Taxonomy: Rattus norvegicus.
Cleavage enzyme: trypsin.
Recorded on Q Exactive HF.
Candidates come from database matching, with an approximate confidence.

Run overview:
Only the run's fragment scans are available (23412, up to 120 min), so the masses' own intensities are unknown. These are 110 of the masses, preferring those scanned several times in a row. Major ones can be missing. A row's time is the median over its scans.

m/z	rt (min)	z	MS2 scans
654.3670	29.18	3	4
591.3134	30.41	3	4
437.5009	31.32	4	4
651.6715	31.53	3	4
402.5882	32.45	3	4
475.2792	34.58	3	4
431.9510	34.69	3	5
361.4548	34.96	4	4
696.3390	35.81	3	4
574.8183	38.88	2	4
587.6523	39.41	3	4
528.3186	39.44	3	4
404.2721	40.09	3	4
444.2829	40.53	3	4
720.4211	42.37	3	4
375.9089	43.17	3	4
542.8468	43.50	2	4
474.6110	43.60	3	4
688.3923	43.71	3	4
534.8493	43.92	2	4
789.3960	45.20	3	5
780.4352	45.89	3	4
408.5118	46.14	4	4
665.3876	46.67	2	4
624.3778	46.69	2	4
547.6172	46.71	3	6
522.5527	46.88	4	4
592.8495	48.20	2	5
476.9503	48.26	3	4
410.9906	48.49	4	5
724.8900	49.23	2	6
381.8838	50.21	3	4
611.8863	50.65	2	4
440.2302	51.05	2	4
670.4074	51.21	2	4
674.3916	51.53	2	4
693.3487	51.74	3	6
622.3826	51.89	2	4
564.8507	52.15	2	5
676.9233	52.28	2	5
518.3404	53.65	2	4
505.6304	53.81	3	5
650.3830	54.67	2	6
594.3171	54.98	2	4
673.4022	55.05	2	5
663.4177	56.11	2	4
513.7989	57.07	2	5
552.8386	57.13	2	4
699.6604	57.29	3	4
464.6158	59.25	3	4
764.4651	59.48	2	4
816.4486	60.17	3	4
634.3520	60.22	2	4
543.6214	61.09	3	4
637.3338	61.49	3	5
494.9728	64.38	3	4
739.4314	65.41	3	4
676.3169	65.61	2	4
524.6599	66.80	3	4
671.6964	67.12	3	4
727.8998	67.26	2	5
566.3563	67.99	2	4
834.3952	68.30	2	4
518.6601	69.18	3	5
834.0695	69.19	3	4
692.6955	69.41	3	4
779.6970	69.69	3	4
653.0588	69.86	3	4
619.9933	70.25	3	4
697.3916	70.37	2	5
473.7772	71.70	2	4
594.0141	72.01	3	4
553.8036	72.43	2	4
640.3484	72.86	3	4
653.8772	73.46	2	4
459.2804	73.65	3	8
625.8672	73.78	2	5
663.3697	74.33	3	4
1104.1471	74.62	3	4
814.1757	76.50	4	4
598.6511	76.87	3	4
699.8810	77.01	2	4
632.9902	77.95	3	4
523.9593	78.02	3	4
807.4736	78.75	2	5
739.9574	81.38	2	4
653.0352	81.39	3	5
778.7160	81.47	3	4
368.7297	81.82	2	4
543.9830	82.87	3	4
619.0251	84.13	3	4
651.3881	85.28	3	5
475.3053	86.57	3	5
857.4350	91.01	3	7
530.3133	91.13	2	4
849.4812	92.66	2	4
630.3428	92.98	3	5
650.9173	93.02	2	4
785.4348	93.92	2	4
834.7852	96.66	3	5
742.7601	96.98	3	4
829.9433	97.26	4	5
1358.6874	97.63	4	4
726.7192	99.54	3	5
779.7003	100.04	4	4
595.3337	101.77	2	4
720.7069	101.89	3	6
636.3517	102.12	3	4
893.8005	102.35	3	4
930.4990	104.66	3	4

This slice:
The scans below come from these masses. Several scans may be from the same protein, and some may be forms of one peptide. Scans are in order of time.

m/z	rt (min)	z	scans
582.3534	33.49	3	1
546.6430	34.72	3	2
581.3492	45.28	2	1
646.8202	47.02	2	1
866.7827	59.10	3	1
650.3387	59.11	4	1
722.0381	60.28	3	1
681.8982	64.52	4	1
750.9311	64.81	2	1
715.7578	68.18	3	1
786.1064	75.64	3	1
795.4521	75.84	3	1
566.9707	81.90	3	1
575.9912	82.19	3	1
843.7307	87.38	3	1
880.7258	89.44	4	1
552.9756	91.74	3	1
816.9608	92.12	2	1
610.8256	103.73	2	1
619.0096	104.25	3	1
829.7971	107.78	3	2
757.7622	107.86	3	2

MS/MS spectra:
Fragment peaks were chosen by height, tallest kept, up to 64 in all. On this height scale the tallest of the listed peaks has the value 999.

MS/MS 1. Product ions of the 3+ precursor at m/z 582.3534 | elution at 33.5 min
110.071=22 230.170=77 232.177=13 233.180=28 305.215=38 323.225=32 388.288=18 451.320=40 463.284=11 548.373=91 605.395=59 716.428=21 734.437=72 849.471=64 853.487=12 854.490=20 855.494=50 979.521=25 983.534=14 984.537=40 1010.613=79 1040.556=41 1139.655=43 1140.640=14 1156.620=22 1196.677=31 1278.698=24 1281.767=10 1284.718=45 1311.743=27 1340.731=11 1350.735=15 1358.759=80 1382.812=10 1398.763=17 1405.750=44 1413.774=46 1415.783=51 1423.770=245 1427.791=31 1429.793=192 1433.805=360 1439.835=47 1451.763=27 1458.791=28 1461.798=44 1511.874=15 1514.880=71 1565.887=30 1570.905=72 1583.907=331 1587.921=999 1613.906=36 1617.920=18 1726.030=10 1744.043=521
Peak labels:
y1 +K(+304.21): 451.320
y2 +P: 548.373
y3 +G: 605.395
y4 +E: 734.437
y5 +D: 849.471
y6 +K(+304.21): 1281.767
y7 +T: 1382.812
b2 +(+304.21)-GT: 463.284
b4 +K(+304.21)D: 1010.613
b5 +E: 1139.655
b6 +G: 1196.677
y4-H2O: 716.428
precursor: 1744.043
intact tag: 305.215
ID: (+304.21)-GTK(+304.21)DEGPK(+304.21) at M+1 - very likely, 90%
Source protein: G-protein coupled receptor 37-like 1 (Gpr37l1, Q9QYC5)

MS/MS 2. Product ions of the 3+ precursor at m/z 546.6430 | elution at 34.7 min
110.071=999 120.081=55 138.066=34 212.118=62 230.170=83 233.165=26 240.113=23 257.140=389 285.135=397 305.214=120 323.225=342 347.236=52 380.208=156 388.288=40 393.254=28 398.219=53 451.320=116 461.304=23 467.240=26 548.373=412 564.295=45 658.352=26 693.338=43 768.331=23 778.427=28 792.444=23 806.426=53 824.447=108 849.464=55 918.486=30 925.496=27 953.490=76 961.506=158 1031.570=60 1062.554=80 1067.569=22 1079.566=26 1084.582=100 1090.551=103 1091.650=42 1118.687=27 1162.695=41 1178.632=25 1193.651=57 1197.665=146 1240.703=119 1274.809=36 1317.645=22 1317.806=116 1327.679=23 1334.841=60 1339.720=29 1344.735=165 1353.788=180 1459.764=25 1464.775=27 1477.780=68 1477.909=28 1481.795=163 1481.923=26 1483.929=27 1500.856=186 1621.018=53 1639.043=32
Peak labels:
y1 +K(+304.21): 451.320
y2 +P: 548.373
y4 +DE: 792.444
y5 +G: 849.464
b6: 961.506
b7 +E: 1090.551
y6-H2O: 918.486
y7-H2O: 1031.570
y8-H2O: 1178.632
a7: 1062.554
immonium H: 110.071
immonium F: 120.081
intact tag: 305.214
ID: (+304.21)-HFISGDEPK(+304.21) - near certain, 99%
Source protein: 2',3'-cyclic-nucleotide 3'-phosphodiesterase (Cnp, P13233)

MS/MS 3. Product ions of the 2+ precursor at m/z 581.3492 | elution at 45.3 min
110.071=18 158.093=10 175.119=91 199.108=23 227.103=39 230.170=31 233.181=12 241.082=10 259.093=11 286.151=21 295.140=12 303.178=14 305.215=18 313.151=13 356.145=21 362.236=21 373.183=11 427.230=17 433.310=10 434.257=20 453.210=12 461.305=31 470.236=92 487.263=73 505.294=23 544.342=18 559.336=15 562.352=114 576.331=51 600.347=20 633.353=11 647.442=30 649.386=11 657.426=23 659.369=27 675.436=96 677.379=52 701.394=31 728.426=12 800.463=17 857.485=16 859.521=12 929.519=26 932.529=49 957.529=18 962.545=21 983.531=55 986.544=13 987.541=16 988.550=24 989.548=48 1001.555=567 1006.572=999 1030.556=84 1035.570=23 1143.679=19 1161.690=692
Peak labels:
y1 +R: 175.119
y2 +Q: 303.178
y4 +PS: 487.263
y5 +I: 600.347
y6 +T: 701.394
y7 +V: 800.463
b1 +(+304.21)-G: 362.236
b2 +V: 461.305
b3 +T: 562.352
b4 +I: 675.436
b6 +PS: 859.521
y1-NH3: 158.093
y2-NH3: 286.151
y3-NH3: 373.183
y4-NH3: 470.236
b3-H2O: 544.342
b4-H2O: 657.426
a2: 433.310
a4: 647.442
precursor: 1161.690
intact tag: 305.215
ID: (+304.21)-GVTIPSQR - near certain, 99%
Source protein: Phosphatidylinositol 3,4,5-trisphosphate 3-phosphatase and dual-specificity protein phosphatase PTEN (Pten, O54857)

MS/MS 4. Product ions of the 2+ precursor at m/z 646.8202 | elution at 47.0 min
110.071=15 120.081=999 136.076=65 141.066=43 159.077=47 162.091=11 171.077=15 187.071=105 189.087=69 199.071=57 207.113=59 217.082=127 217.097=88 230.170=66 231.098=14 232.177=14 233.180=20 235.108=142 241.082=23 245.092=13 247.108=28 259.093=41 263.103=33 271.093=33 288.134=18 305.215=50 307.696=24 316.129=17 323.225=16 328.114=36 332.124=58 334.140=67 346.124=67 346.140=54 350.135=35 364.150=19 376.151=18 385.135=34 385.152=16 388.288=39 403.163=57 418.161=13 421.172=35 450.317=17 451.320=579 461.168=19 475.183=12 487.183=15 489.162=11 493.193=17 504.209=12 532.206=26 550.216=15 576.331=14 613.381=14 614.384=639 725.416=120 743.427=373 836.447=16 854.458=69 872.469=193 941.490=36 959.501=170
Peak labels:
y1 +K(+304.21): 451.320
y2 +Y: 614.384
y3 +E: 743.427
y4 +E: 872.469
y5 +S: 959.501
b2 +AD: 187.071
b3 +F: 334.140
b4 +S: 421.172
b5 +E: 550.216
y3-H2O: 725.416
y4-H2O: 854.458
y5-H2O: 941.490
b3-H2O: 316.129
b4-H2O: 403.163
b5-H2O: 532.206
a2: 159.077
int. SE-CO: 189.087
int. SE-H2O: 199.071
int. FS-CO: 207.113
int. SE: 217.082
int. FS-H2O: 217.097
int. EE-CO: 231.098
int. FS: 235.108
int. EE-H2O: 241.082
int. EE: 259.093
int. DF: 263.103
int. SEE-H2O: 328.114
int. DFS-H2O: 332.124
int. SEE: 346.124
int. FSE-H2O: 346.140
int. DFS: 350.135
int. FSE: 364.150
int. FSEE: 493.193
immonium F: 120.081
immonium Y: 136.076
intact tag: 305.215
ID: ADFSEEYK(+304.21) - near certain, 99%
Source protein: 2',3'-cyclic-nucleotide 3'-phosphodiesterase (Cnp, P13233)

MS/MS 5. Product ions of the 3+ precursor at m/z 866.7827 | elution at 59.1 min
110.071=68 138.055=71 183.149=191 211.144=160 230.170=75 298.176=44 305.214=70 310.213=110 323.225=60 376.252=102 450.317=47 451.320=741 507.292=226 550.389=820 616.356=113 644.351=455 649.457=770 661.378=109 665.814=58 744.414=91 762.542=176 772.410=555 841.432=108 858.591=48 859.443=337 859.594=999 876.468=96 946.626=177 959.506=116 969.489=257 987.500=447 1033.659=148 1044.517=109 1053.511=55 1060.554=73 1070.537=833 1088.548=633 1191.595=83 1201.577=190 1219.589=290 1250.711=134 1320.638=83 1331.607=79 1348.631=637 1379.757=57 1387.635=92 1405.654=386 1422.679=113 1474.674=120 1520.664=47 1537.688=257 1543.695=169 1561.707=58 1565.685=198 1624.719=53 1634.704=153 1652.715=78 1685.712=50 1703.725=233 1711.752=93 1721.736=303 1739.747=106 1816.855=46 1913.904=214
Peak labels:
y1 +K(+304.21): 451.320
y2 +V: 550.389
y3 +V: 649.457
y4 +I: 762.542
y5 +P: 859.594
y6 +S: 946.626
y7 +S: 1033.659
y9 +GC(+57.02): 1250.711
y10 +E: 1379.757
b1 +(+304.21)-A: 376.252
b2 +M: 507.292
b3 +H: 644.351
b4 +Q: 772.410
b5 +S: 859.443
b6 +Q: 987.500
b7 +T: 1088.548
b8 +M: 1219.589
b9 +E: 1348.631
b10 +G: 1405.654
b11 +C(+57.02): 1565.685
b12 +S: 1652.715
b13 +S: 1739.747
b5-H2O: 841.432
b6-H2O: 969.489
b7-H2O: 1070.537
b8-H2O: 1201.577
b9-NH3: 1331.607
b9-H2O 2+: 665.814
b10-H2O: 1387.635
b12-H2O: 1634.704
b13-H2O: 1721.736
a3: 616.356
a4: 744.414
a6: 959.506
a7: 1060.554
a8: 1191.595
a9: 1320.638
a11: 1537.688
a12: 1624.719
a13: 1711.752
int. PI-CO: 183.149
int. PI: 211.144
int. SPI: 298.176
int. PIV: 310.213
immonium H: 110.071
intact tag: 305.214
ID: (+304.21)-AMHQSQTMEGC(+57.02)SSPIVVK(+304.21) - near certain, 99%
Source protein: CUGBP, Elav-like family member 2 (Celf2, Z4YNP1)

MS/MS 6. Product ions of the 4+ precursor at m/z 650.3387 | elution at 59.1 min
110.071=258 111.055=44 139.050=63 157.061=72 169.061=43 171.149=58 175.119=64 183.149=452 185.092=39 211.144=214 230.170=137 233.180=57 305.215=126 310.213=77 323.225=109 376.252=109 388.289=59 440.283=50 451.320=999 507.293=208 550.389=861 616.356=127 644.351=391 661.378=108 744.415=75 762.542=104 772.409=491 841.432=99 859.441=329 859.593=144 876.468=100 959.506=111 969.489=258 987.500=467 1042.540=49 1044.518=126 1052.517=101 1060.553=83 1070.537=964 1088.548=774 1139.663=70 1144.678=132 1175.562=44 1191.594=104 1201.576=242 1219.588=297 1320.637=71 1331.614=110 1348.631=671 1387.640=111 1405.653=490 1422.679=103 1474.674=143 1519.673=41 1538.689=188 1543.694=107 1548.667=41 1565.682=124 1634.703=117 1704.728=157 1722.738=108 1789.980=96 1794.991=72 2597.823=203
Same neutral mass as scan 5, at another charge and at about the same time. The peaks in common include that scan's b8, b9, b10, b11, y1, y2, y4 and y5.
Peak labels:
y1 +K(+304.21): 451.320
y2 +V: 550.389
y4 +IV: 762.542
y5 +P: 859.593
b1 +(+304.21)-A: 376.252
b2 +M: 507.293
b3 +H: 644.351
b4 +Q: 772.409
b5 +S: 859.441
b6 +Q: 987.500
b7 +T: 1088.548
b8 +M: 1219.588
b9 +E: 1348.631
b10 +G: 1405.653
b11 +C(+57.02): 1565.682
b5-H2O: 841.432
b6-H2O: 969.489
b7-H2O: 1070.537
b8-H2O: 1201.576
b9-NH3: 1331.614
b10-H2O: 1387.640
b11-NH3: 1548.667
b12-H2O: 1634.703
a3: 616.356
a4: 744.415
a6: 959.506
a7: 1060.553
a8: 1191.594
a9: 1320.637
int. PI-CO: 183.149
int. SP: 185.092
int. PI: 211.144
int. PIV: 310.213
immonium H: 110.071
intact tag: 305.215
ID: (+304.21)-AMHQSQTMEGC(+57.02)SSPIVVK(+304.21) - near certain, 99%
Source protein: CUGBP, Elav-like family member 2 (Celf2, Z4YNP1)

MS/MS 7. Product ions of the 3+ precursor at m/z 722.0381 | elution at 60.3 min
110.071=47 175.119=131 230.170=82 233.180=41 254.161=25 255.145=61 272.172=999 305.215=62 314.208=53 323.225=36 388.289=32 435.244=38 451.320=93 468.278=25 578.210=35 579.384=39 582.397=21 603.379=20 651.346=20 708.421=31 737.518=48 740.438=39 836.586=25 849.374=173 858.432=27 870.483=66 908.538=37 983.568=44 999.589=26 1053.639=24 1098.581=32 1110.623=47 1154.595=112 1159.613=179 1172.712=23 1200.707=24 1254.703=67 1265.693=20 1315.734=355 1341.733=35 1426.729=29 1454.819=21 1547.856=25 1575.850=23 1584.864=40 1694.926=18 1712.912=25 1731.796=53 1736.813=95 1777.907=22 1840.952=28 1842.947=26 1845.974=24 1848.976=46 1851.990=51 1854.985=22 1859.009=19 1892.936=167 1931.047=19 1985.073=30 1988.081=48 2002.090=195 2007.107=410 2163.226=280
Peak labels:
y1 +R: 175.119
y2 +P: 272.172
y7: 849.374
b1 +(+304.21)-K(+304.21): 737.518
b2 +V: 836.586
b4 +GC(+57.02): 1053.639
b5 +F: 1200.707
b6 +D: 1315.734
b8 +PY: 1575.850
b10 +SD: 1777.907
b11 +D: 1892.936
y2-H2O: 254.161
y2-NH3: 255.145
a5: 1172.712
a8: 1547.856
int. PYSDD: 578.210
intact tag: 305.215
ID: (+304.21)-K(+304.21)VGC(+57.02)FDPYSDDPR - near certain, 99%
Source protein: Lethal(2) giant larvae protein homolog 1 (Llgl1, G3V6I1)

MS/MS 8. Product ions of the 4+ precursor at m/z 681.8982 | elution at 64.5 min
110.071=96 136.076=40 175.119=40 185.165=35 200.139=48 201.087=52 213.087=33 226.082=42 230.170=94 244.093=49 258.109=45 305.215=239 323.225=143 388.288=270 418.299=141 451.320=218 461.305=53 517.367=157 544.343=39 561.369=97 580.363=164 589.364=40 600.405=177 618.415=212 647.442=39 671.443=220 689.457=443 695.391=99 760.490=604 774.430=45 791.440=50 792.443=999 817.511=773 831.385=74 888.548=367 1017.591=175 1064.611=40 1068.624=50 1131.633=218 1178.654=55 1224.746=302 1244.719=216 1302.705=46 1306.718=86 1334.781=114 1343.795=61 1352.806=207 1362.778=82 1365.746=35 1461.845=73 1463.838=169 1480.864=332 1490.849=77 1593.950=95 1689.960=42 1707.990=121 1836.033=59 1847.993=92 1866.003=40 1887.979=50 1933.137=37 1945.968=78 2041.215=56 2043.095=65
Peak labels:
y1 +K(+304.21): 451.320
y2 +E: 580.363
y3 +D: 695.391
y4 +P: 792.443
y5 +K(+304.21): 1224.746
y6 +Q: 1352.806
y7 +Q: 1480.864
y8 +I: 1593.950
y9 +N: 1707.990
b1 +(+304.21)-I: 418.299
b2 +V: 517.367
b3 +T: 618.415
b4 +A: 689.457
b5 +A: 760.490
b6 +G: 817.511
b7 +A: 888.548
b8 +E: 1017.591
b9 +N: 1131.633
b10 +I: 1244.719
b13 +QQK(+304.21): 1933.137
y4-H2O: 774.430
y7-NH3: 1463.838
b3-H2O: 600.405
b4-H2O: 671.443
int. AE: 201.087
int. PD: 213.087
int. EN-H2O: 226.082
int. EN: 244.093
int. GAE: 258.109
int. QK(+304.21): 561.369
intact tag: 305.215
ID: (+304.21)-IVTAAGAENIQQK(+304.21)PDEK(+304.21) - near certain, 99%
Source protein: Sister chromatid cohesion protein PDS5 homolog A (Pds5a, A4L9P7)

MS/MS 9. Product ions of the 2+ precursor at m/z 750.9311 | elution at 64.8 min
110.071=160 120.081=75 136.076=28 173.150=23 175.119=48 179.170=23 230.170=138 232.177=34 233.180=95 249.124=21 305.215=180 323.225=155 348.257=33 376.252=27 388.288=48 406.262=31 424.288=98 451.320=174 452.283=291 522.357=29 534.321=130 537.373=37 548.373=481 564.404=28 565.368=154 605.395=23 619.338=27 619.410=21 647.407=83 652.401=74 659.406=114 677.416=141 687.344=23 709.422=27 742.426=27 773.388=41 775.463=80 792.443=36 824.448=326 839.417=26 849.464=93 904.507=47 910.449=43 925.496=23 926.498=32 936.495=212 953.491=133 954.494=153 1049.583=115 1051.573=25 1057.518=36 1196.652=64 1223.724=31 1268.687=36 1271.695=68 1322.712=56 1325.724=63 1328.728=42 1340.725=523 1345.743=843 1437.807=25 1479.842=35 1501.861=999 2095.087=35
Against scan 2, the neutral mass is about 137.06 Da lighter. Shared peaks include scan 2's y1, y2, y4 and y5. Moved by the same mass: scan 2's b6 to 824.448 (b5 here), b7 to 953.491 (b6 here).
Peak labels:
y1 +K(+304.21): 451.320
y2 +P: 548.373
y3 +E: 677.416
y4 +D: 792.443
y5 +G: 849.464
y6 +S: 936.495
y7 +I: 1049.583
b1 +(+304.21)-F: 452.283
b2 +I: 565.368
b3 +S: 652.401
b4 +G: 709.422
b5 +D: 824.448
b6 +E: 953.491
y3-H2O: 659.406
a1: 424.288
a2: 537.373
a6: 925.496
precursor-NH3 2+: 742.426
immonium F: 120.081
intact tag: 305.215
b6 isotope: 954.494
ID: (+304.21)-FISGDEPK(+304.21) - near certain, 99%
Source protein: 2',3'-cyclic-nucleotide 3'-phosphodiesterase (Cnp, P13233)

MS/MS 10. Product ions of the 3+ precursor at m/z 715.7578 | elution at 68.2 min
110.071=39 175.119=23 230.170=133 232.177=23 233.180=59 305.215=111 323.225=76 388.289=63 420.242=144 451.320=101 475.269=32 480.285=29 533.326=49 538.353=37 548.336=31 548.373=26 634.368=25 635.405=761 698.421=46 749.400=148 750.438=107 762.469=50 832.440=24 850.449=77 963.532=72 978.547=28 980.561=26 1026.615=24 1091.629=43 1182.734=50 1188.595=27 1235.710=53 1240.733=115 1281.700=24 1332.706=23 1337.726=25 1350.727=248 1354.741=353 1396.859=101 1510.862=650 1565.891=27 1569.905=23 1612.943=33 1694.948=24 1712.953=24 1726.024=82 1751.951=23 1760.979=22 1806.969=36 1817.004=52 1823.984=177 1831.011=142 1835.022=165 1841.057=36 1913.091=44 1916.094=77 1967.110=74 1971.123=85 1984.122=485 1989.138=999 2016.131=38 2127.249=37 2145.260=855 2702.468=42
Peak labels:
y1 +K(+304.21): 451.320
y2 +S: 538.353
y3 +P: 635.405
y4 +D: 750.438
y5 +K(+304.21): 1182.734
y7 +TL: 1396.859
y9 +TD: 1612.943
y10 +L: 1726.024
b1 +(+304.21)-D: 420.242
b2 +L: 533.326
b3 +T: 634.368
b4 +D: 749.400
b5 +T: 850.449
b6 +L: 963.532
b7 2+ +K(+304.21): 698.421
b8 +D: 1510.862
b10 +PS: 1694.948
b5-H2O: 832.440
precursor: 2145.260
int. DTLK(+304.21): 762.469
intact tag: 305.215
ID: (+304.21)-DLTDTLK(+304.21)DPSK(+304.21) - near certain, 99%
Source protein: Leucine rich repeat containing 75A (Lrrc75a, A0ABK0MAP6)

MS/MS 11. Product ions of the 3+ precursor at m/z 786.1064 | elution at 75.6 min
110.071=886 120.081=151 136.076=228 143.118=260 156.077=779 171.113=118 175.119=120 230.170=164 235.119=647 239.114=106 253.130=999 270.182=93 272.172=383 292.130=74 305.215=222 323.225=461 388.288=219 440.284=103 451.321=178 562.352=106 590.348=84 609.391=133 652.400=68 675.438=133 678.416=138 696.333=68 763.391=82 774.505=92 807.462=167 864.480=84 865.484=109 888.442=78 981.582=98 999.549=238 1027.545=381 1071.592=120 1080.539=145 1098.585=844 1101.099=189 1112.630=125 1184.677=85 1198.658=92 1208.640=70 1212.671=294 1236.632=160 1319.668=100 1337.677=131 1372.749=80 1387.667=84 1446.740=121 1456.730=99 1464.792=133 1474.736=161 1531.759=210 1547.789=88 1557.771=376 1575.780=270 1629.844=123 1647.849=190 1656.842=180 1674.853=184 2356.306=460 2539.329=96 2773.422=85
Peak labels:
y1 +K(+304.21): 451.321
y3 +SA: 609.391
b3 +(+304.21)-EK(+304.21)D: 981.582
b4 +M: 1112.630
b6 +PY: 1372.749
precursor: 2356.306
immonium F: 120.081
immonium Y: 136.076
intact tag: 305.215
ID: (+304.21)-EK(+304.21)DMPYFEVSAK(+304.21) - very likely, 90%
Source protein: Rab7b, member RAS oncogene family (Rab7b, A0A8I5ZVT9)

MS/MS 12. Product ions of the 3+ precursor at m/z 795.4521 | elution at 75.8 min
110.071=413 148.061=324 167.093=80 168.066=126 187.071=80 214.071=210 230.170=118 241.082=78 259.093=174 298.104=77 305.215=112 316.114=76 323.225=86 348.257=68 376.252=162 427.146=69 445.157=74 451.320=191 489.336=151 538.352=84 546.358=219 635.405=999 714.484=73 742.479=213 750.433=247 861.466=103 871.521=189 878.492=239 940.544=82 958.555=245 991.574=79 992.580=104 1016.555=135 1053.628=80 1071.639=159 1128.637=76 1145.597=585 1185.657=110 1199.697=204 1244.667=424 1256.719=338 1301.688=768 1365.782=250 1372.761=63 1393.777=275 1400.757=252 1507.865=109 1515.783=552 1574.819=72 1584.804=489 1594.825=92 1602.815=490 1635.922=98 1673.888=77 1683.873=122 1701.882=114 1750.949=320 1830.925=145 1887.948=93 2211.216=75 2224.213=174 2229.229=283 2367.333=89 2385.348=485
Peak labels:
y1 +K(+304.21): 451.320
y2 +S: 538.352
y3 +P: 635.405
y4 +D: 750.433
y5 +Q: 878.492
y6 +L: 991.574
y7 +H: 1128.637
y8 +G: 1185.657
b1 +(+304.21)-A: 376.252
b2 +L: 489.336
b3 +G: 546.358
b5 +PV: 742.479
b6 +E: 871.521
b7 +S: 958.555
b8 +L: 1071.639
b9 +Q: 1199.697
b10 +G: 1256.719
b11 +H: 1393.777
y5-NH3: 861.466
b7-H2O: 940.544
b8-H2O: 1053.628
a1: 348.257
a5: 714.484
a11: 1365.782
immonium H: 110.071
intact tag: 305.215
ID: (+304.21)-ALGPVESLQGHLQDPSK(+304.21) - near certain, 99%
Source protein: Lethal(2) giant larvae protein homolog 1 (Llgl1, G3V6I1)

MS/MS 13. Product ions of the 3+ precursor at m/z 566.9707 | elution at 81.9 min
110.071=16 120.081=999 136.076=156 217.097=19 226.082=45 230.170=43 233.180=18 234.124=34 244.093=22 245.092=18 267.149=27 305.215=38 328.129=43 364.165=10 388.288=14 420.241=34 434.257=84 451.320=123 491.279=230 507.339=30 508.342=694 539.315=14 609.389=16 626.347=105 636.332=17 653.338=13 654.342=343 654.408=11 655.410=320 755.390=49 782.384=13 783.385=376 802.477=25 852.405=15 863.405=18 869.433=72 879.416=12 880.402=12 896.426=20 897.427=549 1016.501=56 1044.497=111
Peak labels:
y1 +K(+304.21): 451.320
y2 +G: 508.342
y3 +F: 655.410
y4 +F: 802.477
b1 +(+304.21)-E: 434.257
b2 +G: 491.279
b3 +Y: 654.342
b4 +E: 783.385
b5 +N: 897.427
b6 +F: 1044.497
b3-H2O: 636.332
b5-H2O: 879.416
b5-NH3: 880.402
a3: 626.347
a4: 755.390
a5: 869.433
a6: 1016.501
int. EN-H2O: 226.082
int. EN: 244.093
immonium F: 120.081
immonium Y: 136.076
intact tag: 305.215
ID: (+304.21)-EGYENFFGK(+304.21) - near certain, 99%
Source protein: 5'-nucleotidase (Nt5c3a, A6K120)

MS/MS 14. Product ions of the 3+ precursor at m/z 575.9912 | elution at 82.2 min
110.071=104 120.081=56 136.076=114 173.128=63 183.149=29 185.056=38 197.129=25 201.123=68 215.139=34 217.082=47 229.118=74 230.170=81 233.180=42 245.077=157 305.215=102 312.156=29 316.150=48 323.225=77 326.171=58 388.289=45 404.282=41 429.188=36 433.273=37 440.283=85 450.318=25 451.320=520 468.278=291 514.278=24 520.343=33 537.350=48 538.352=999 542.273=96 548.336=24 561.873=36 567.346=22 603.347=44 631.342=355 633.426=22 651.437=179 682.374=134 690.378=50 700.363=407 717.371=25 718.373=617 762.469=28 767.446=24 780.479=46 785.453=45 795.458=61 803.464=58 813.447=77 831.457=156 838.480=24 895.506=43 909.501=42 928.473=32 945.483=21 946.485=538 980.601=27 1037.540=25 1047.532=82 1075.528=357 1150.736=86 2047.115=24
Peak labels:
y1 +K(+304.21): 451.320
y2 +S: 538.352
y3 +L: 651.437
y4 +E: 780.479
y5 +D: 895.506
b1 +(+304.21)-Y: 468.278
b2 +Y: 631.342
b3 +S: 718.373
b4 +L: 831.457
b5 +D: 946.485
b6 +E: 1075.528
y2-H2O: 520.343
y3-H2O: 633.426
y4-H2O: 762.469
b3-H2O: 700.363
b4-H2O: 813.447
b5-H2O: 928.473
a1: 440.283
a2: 603.347
a3: 690.378
a4: 803.464
a6: 1047.532
int. SL-CO: 173.128
int. SL: 201.123
int. DE-CO: 217.082
int. LD: 229.118
int. DE: 245.077
int. SLD: 316.150
immonium Y: 136.076
intact tag: 305.215
ID: (+304.21)-YYSLDELSK(+304.21) - near certain, 99%
Source protein: Serine/threonine-protein phosphatase CPPED1 (Cpped1, Q66H71)

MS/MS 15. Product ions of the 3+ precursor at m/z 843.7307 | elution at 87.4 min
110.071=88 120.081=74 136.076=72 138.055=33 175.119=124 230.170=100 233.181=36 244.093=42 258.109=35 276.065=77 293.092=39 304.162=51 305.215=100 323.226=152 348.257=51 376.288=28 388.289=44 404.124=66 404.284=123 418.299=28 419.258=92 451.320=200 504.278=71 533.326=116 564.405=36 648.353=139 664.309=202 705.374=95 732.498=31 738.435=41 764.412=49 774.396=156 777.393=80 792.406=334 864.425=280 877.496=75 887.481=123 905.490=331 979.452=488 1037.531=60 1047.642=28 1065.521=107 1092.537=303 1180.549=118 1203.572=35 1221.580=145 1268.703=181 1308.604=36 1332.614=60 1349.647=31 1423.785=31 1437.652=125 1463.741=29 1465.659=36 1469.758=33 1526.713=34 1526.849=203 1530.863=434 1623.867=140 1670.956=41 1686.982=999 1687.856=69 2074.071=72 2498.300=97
Peak labels:
y1 +R: 175.119
y2 +E: 304.162
y4 +SI: 504.278
y5 +C(+57.02): 664.309
y6 +I: 777.393
y7 +S: 864.425
y8 +D: 979.452
y9 +I: 1092.537
y10 +E: 1221.580
y11 +Q: 1349.647
b1 +(+304.21)-V: 404.284
b2 +E: 533.326
b3 +N(+0.98): 648.353
b4 +G: 705.374
b5 +S: 792.406
b6 +L: 905.490
b7 +C(+57.02): 1065.521
b8 +D: 1180.549
b9 +Q: 1308.604
b10 +E: 1437.652
y10-H2O: 1203.572
y11-NH3: 1332.614
b5-H2O: 774.396
b6-H2O: 887.481
a1: 376.288
a5: 764.412
a6: 877.496
a7: 1037.531
int. DQ: 244.093
int. QE: 258.109
int. C(+57.02)D: 276.065
int. C(+57.02)DQ: 404.124
intact tag: 305.215
ID: (+304.21)-VEN(+0.98)GSLC(+57.02)DQEIDSIC(+57.02)SIER - near certain, 99%
Source protein: Phosphatidylinositol 3,4,5-trisphosphate 3-phosphatase and dual-specificity protein phosphatase PTEN (Pten, O54857)

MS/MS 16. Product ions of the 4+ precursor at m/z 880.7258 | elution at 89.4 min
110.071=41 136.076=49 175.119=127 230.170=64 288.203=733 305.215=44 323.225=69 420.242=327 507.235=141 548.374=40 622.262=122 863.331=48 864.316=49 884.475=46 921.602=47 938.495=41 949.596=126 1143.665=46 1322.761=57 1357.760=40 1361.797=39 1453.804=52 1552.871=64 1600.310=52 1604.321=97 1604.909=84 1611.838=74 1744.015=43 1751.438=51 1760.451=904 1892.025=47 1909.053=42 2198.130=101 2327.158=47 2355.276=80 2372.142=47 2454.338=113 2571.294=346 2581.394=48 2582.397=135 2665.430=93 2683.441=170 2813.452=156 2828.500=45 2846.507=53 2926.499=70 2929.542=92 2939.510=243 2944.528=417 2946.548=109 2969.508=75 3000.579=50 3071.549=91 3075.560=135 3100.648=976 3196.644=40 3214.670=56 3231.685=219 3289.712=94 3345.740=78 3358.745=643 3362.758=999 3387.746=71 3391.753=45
Peak labels:
y1 +R: 175.119
y2 +I: 288.203
y8: 938.495
y14: 1611.838
y15 2+ +R: 884.475
y19: 2198.130
y20 +E: 2327.158
y22 +PF: 2571.294
y24 +PK(+304.21): 3100.648
b1 +(+304.21)-D: 420.242
b3 +PK(+304.21): 949.596
b6 +PFE: 1322.761
b7 +M: 1453.804
b8 +V: 1552.871
b11 +AER: 1909.053
b15: 2355.276
b16 +V: 2454.338
b17 +Q: 2582.397
b18 +T: 2683.441
b19 +Y: 2846.507
b11-NH3: 1892.025
b18-H2O: 2665.430
b19-H2O: 2828.500
b20-H2O: 2929.542
b21-H2O: 3000.579
b23-H2O: 3214.670
a3: 921.602
precursor 2+: 1760.451
immonium Y: 136.076
intact tag: 305.215
ID: (+304.21)-DPK(+304.21)PFEMVAERPVSYVQTYTAVDIR - near certain, 99%
Source protein: Protein ZNF365 (Znf365, Q5PQS2)

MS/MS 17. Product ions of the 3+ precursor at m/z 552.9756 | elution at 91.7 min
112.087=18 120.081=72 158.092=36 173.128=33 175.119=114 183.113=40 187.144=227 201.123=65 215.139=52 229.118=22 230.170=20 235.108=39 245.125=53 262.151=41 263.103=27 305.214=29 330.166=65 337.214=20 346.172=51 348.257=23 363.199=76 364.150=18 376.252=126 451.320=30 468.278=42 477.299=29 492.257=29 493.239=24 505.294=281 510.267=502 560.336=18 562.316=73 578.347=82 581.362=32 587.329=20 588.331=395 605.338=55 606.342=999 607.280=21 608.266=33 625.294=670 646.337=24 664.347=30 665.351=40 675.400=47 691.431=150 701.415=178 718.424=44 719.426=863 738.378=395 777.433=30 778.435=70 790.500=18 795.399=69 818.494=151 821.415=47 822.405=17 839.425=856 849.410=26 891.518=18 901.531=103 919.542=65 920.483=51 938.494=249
Peak labels:
y1 +R: 175.119
y2 +S: 262.151
y3 +T: 363.199
y4 +F: 510.267
y5 +D: 625.294
y6 +L: 738.378
y7 +T: 839.425
y8 +V: 938.494
b1 +(+304.21)-A: 376.252
b2 +E: 505.294
b3 +T: 606.342
b4 +L: 719.426
b5 +V: 818.494
b6 +T: 919.542
y1-NH3: 158.092
y2-NH3: 245.125
y3-NH3: 346.172
y4-H2O: 492.257
y4-NH3: 493.239
y5-H2O: 607.280
y5-NH3: 608.266
y7-H2O: 821.415
y7-NH3: 822.405
y8-H2O: 920.483
b3-H2O: 588.331
b4-H2O: 701.415
b6-H2O: 901.531
a1: 348.257
a2: 477.299
a3: 578.347
a4: 691.431
a5: 790.500
int. VT-CO: 173.128
int. VT-H2O: 183.113
int. TL-CO: 187.144
int. VT: 201.123
int. TL: 215.139
int. LD: 229.118
int. DF-CO: 235.108
int. DF: 263.103
int. TLD: 330.166
int. DFT: 364.150
immonium R-NH3: 112.087
immonium F: 120.081
intact tag: 305.214
ID: (+304.21)-AETLVTLDFTSR - near certain, 99%
Source protein: Lethal(2) giant larvae protein homolog 1 (Llgl1, G3V6I1)

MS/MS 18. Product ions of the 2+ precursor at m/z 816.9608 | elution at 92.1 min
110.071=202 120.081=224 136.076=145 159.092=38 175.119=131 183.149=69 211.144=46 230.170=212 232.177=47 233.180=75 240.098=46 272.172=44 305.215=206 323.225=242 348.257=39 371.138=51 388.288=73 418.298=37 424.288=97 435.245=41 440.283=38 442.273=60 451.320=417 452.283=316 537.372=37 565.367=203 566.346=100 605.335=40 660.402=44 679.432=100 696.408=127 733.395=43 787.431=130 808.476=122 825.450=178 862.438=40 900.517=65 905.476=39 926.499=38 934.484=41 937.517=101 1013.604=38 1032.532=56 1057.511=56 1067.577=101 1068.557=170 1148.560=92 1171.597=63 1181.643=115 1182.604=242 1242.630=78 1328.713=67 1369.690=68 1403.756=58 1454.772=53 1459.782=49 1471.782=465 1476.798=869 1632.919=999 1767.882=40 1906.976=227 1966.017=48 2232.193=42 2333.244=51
Peak labels:
y1 +K(+304.21): 451.320
y2 +D: 566.346
y3 +L: 679.432
y4 +E: 808.476
y5 +E: 937.517
y6 +M: 1068.557
y7 +I: 1181.643
b1 +(+304.21)-F: 452.283
b2 +I: 565.367
b3 +M: 696.408
b4 +E: 825.450
b6 +EL: 1067.577
b7 +D: 1182.604
a1: 424.288
a2: 537.372
precursor: 1632.919
immonium F: 120.081
intact tag: 305.215
ID: (+304.21)-FIMEELDK(+304.21) - near certain, 99%
Source protein: Pannexin-1 (Panx1, P60570)

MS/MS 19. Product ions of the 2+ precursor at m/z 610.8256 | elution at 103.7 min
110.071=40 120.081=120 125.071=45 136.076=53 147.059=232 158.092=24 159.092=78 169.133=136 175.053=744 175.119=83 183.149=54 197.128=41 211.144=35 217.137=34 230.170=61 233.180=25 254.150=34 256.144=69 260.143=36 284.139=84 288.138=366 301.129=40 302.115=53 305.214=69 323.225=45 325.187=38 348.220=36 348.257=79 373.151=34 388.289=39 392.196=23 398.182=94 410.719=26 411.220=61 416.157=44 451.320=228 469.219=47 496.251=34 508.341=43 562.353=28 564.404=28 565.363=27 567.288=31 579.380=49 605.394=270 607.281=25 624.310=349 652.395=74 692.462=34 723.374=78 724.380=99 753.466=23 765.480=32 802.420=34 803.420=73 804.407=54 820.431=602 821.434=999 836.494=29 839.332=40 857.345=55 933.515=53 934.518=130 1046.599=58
Peak labels: none
ID: unassigned

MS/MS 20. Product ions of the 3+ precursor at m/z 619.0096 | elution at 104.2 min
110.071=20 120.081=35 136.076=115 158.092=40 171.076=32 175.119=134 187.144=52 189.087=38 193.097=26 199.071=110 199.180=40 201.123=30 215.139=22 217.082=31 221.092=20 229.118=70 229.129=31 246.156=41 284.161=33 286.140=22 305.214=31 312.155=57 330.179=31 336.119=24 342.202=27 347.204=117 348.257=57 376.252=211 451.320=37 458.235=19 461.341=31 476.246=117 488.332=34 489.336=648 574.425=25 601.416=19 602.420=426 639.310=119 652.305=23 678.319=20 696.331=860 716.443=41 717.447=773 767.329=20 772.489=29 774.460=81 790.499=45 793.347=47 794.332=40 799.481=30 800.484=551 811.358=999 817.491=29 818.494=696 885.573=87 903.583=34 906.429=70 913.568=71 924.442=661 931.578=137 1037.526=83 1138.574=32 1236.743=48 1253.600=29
Peak labels:
y1 +R: 175.119
y2 +A: 246.156
y3 +T: 347.204
y4 +E: 476.246
y5 +Y: 639.310
y6 +G: 696.331
y7 +D: 811.358
y8 +L: 924.442
y9 +L: 1037.526
y10 +T: 1138.574
y11 +D: 1253.600
b1 +(+304.21)-A: 376.252
b2 +L: 489.336
b3 +I: 602.420
b4 +D: 717.447
b5 +T: 818.494
b6 +L: 931.578
y1-NH3: 158.092
y2-NH3: 229.129
y3-NH3: 330.179
y4-H2O: 458.235
y6-H2O: 678.319
y7-H2O: 793.347
y7-NH3: 794.332
y8-H2O: 906.429
b5-H2O: 800.484
b6-H2O: 913.568
a1: 348.257
a2: 461.341
a3: 574.425
a5: 790.499
a6: 903.583
int. TL-CO: 187.144
int. DT-CO: 189.087
int. GY-CO: 193.097
int. DT-H2O: 199.071
int. ID-CO: 201.123
int. TL: 215.139
int. DT: 217.082
int. GY: 221.092
int. ID: 229.118
int. LDG: 286.140
int. DGY: 336.119
int. LID: 342.202
immonium Y: 136.076
intact tag: 305.214
ID: (+304.21)-ALIDTLLDGYETAR - near certain, 99%
Source protein: Protein C1orf43 homolog (Q5XII8)

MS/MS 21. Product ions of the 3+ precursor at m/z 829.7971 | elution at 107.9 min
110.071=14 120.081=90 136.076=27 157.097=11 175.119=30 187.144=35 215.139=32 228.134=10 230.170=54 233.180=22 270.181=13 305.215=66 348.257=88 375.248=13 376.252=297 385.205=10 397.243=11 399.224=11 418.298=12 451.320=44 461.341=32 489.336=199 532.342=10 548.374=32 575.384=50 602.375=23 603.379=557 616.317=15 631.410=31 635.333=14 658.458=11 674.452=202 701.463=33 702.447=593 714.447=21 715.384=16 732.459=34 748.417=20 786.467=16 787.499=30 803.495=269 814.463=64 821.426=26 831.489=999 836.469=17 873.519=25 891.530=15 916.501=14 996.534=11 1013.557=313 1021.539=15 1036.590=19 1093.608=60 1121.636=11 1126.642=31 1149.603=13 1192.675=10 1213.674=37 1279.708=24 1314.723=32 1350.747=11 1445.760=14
Peak labels:
y1 +R: 175.119
b1 +(+304.21)-L: 418.298
b3 +GG: 532.342
b4 +V: 631.410
b5 +T: 732.459
b6 +A: 803.495
b5-H2O: 714.447
immonium F: 120.081
intact tag: 305.215
ID: (+304.21)-LGGVTASFTASVGSLFLTAIDR - very likely, 90%
Source protein: Cannabinoid receptor 1 (Cnr1, P20272)

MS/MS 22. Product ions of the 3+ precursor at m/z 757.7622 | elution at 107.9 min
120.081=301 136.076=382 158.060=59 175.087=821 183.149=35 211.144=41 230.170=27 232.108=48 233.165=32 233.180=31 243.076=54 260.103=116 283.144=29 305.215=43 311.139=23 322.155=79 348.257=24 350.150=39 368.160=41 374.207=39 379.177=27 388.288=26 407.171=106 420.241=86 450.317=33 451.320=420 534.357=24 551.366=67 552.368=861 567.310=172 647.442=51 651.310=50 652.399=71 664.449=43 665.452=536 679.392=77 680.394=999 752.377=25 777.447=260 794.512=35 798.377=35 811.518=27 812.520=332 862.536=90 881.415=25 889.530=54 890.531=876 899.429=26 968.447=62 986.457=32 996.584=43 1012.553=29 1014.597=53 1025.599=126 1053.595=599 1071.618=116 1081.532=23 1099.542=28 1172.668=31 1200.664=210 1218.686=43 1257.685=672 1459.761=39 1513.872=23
Peak labels:
y1 +K(+304.21): 451.320
y2 +T: 552.368
y3 +L: 665.452
y4 +F: 812.520
y5 +W(+15.99): 1014.597
y6 +G: 1071.618
y7 +F: 1218.686
b1 +(+304.21)-D: 420.241
b2 +F: 567.310
b3 +L: 680.394
b4 +P: 777.447
b5 +L: 890.531
b6 +Y: 1053.595
b7 +F: 1200.664
b8 +G: 1257.685
b9 +W(+15.99): 1459.761
y2-H2O: 534.357
y3-H2O: 647.442
y4-H2O: 794.512
y5-H2O: 996.584
a3: 652.399
a5: 862.536
a6: 1025.599
a7: 1172.668
int. LP-CO: 183.149
int. LP: 211.144
int. GW(+15.99)-CO: 232.108
int. GW(+15.99): 260.103
int. YF-CO: 283.144
int. YF: 311.139
int. W(+15.99)F-CO: 322.155
int. W(+15.99)F: 350.150
int. YFG: 368.160
int. PLY: 374.207
int. FGW(+15.99): 407.171
immonium F: 120.081
immonium Y: 136.076
intact tag: 305.215
ID: (+304.21)-DFLPLYFGW(+15.99)FLTK(+304.21) - very likely, 90%
Source protein: 2',3'-cyclic-nucleotide 3'-phosphodiesterase (Cnp, P13233)

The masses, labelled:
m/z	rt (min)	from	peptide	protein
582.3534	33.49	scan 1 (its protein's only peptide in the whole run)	(+304.21)-GTK(+304.21)DEGPK(+304.21) at M+1	Gpr37l1 (rests on one peptide)
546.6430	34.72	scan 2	(+304.21)-HFISGDEPK(+304.21)	Cnp
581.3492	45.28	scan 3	(+304.21)-GVTIPSQR	Pten
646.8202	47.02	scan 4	ADFSEEYK(+304.21)	Cnp
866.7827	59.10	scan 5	(+304.21)-AMHQSQTMEGC(+57.02)SSPIVVK(+304.21)	Celf2
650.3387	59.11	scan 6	(+304.21)-AMHQSQTMEGC(+57.02)SSPIVVK(+304.21)	Celf2
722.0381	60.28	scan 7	(+304.21)-K(+304.21)VGC(+57.02)FDPYSDDPR	Llgl1
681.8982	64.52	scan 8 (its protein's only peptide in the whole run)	(+304.21)-IVTAAGAENIQQK(+304.21)PDEK(+304.21)	Pds5a (rests on one peptide)
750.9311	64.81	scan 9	(+304.21)-FISGDEPK(+304.21)	Cnp
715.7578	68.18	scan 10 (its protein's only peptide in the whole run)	(+304.21)-DLTDTLK(+304.21)DPSK(+304.21)	Lrrc75a (rests on one peptide)
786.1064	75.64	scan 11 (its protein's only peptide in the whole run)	(+304.21)-EK(+304.21)DMPYFEVSAK(+304.21)	Rab7b (rests on one peptide)
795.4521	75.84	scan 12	(+304.21)-ALGPVESLQGHLQDPSK(+304.21)	Llgl1
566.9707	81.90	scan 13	(+304.21)-EGYENFFGK(+304.21)	Nt5c3a
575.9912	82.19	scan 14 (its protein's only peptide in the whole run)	(+304.21)-YYSLDELSK(+304.21)	Cpped1 (rests on one peptide)
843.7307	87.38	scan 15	(+304.21)-VEN(+0.98)GSLC(+57.02)DQEIDSIC(+57.02)SIER	Pten
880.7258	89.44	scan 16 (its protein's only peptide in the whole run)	(+304.21)-DPK(+304.21)PFEMVAERPVSYVQTYTAVDIR	Znf365 (rests on one peptide)
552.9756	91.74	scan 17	(+304.21)-AETLVTLDFTSR	Llgl1
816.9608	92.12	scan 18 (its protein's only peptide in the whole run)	(+304.21)-FIMEELDK(+304.21)	Panx1 (rests on one peptide)
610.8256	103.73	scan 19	no label	-
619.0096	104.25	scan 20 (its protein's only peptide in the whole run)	(+304.21)-ALIDTLLDGYETAR	Protein C1orf43 homolog (Q5XII8) (rests on one peptide)
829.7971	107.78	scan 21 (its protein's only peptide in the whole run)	(+304.21)-LGGVTASFTASVGSLFLTAIDR	Cnr1 (rests on one peptide)
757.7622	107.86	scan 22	(+304.21)-DFLPLYFGW(+15.99)FLTK(+304.21)	Cnp

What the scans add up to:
- Scans 2, 4, 9 and 22: 4 peptides of 2',3'-cyclic-nucleotide 3'-phosphodiesterase (Cnp, P13233). These scans cover residues 94-101, 183-195 and 224-232 of its 420 residues.
- Scans 3 and 15: 2 peptides of Phosphatidylinositol 3,4,5-trisphosphate 3-phosphatase and dual-specificity protein phosphatase PTEN (Pten, O54857). These scans cover residues 165-172 and 290-308 of its 403 residues.
- Scans 7, 12 and 17: 3 peptides of Lethal(2) giant larvae protein homolog 1 (Llgl1, G3V6I1). These scans cover residues 193-209, 327-338 and 501-513 of its 1067 residues.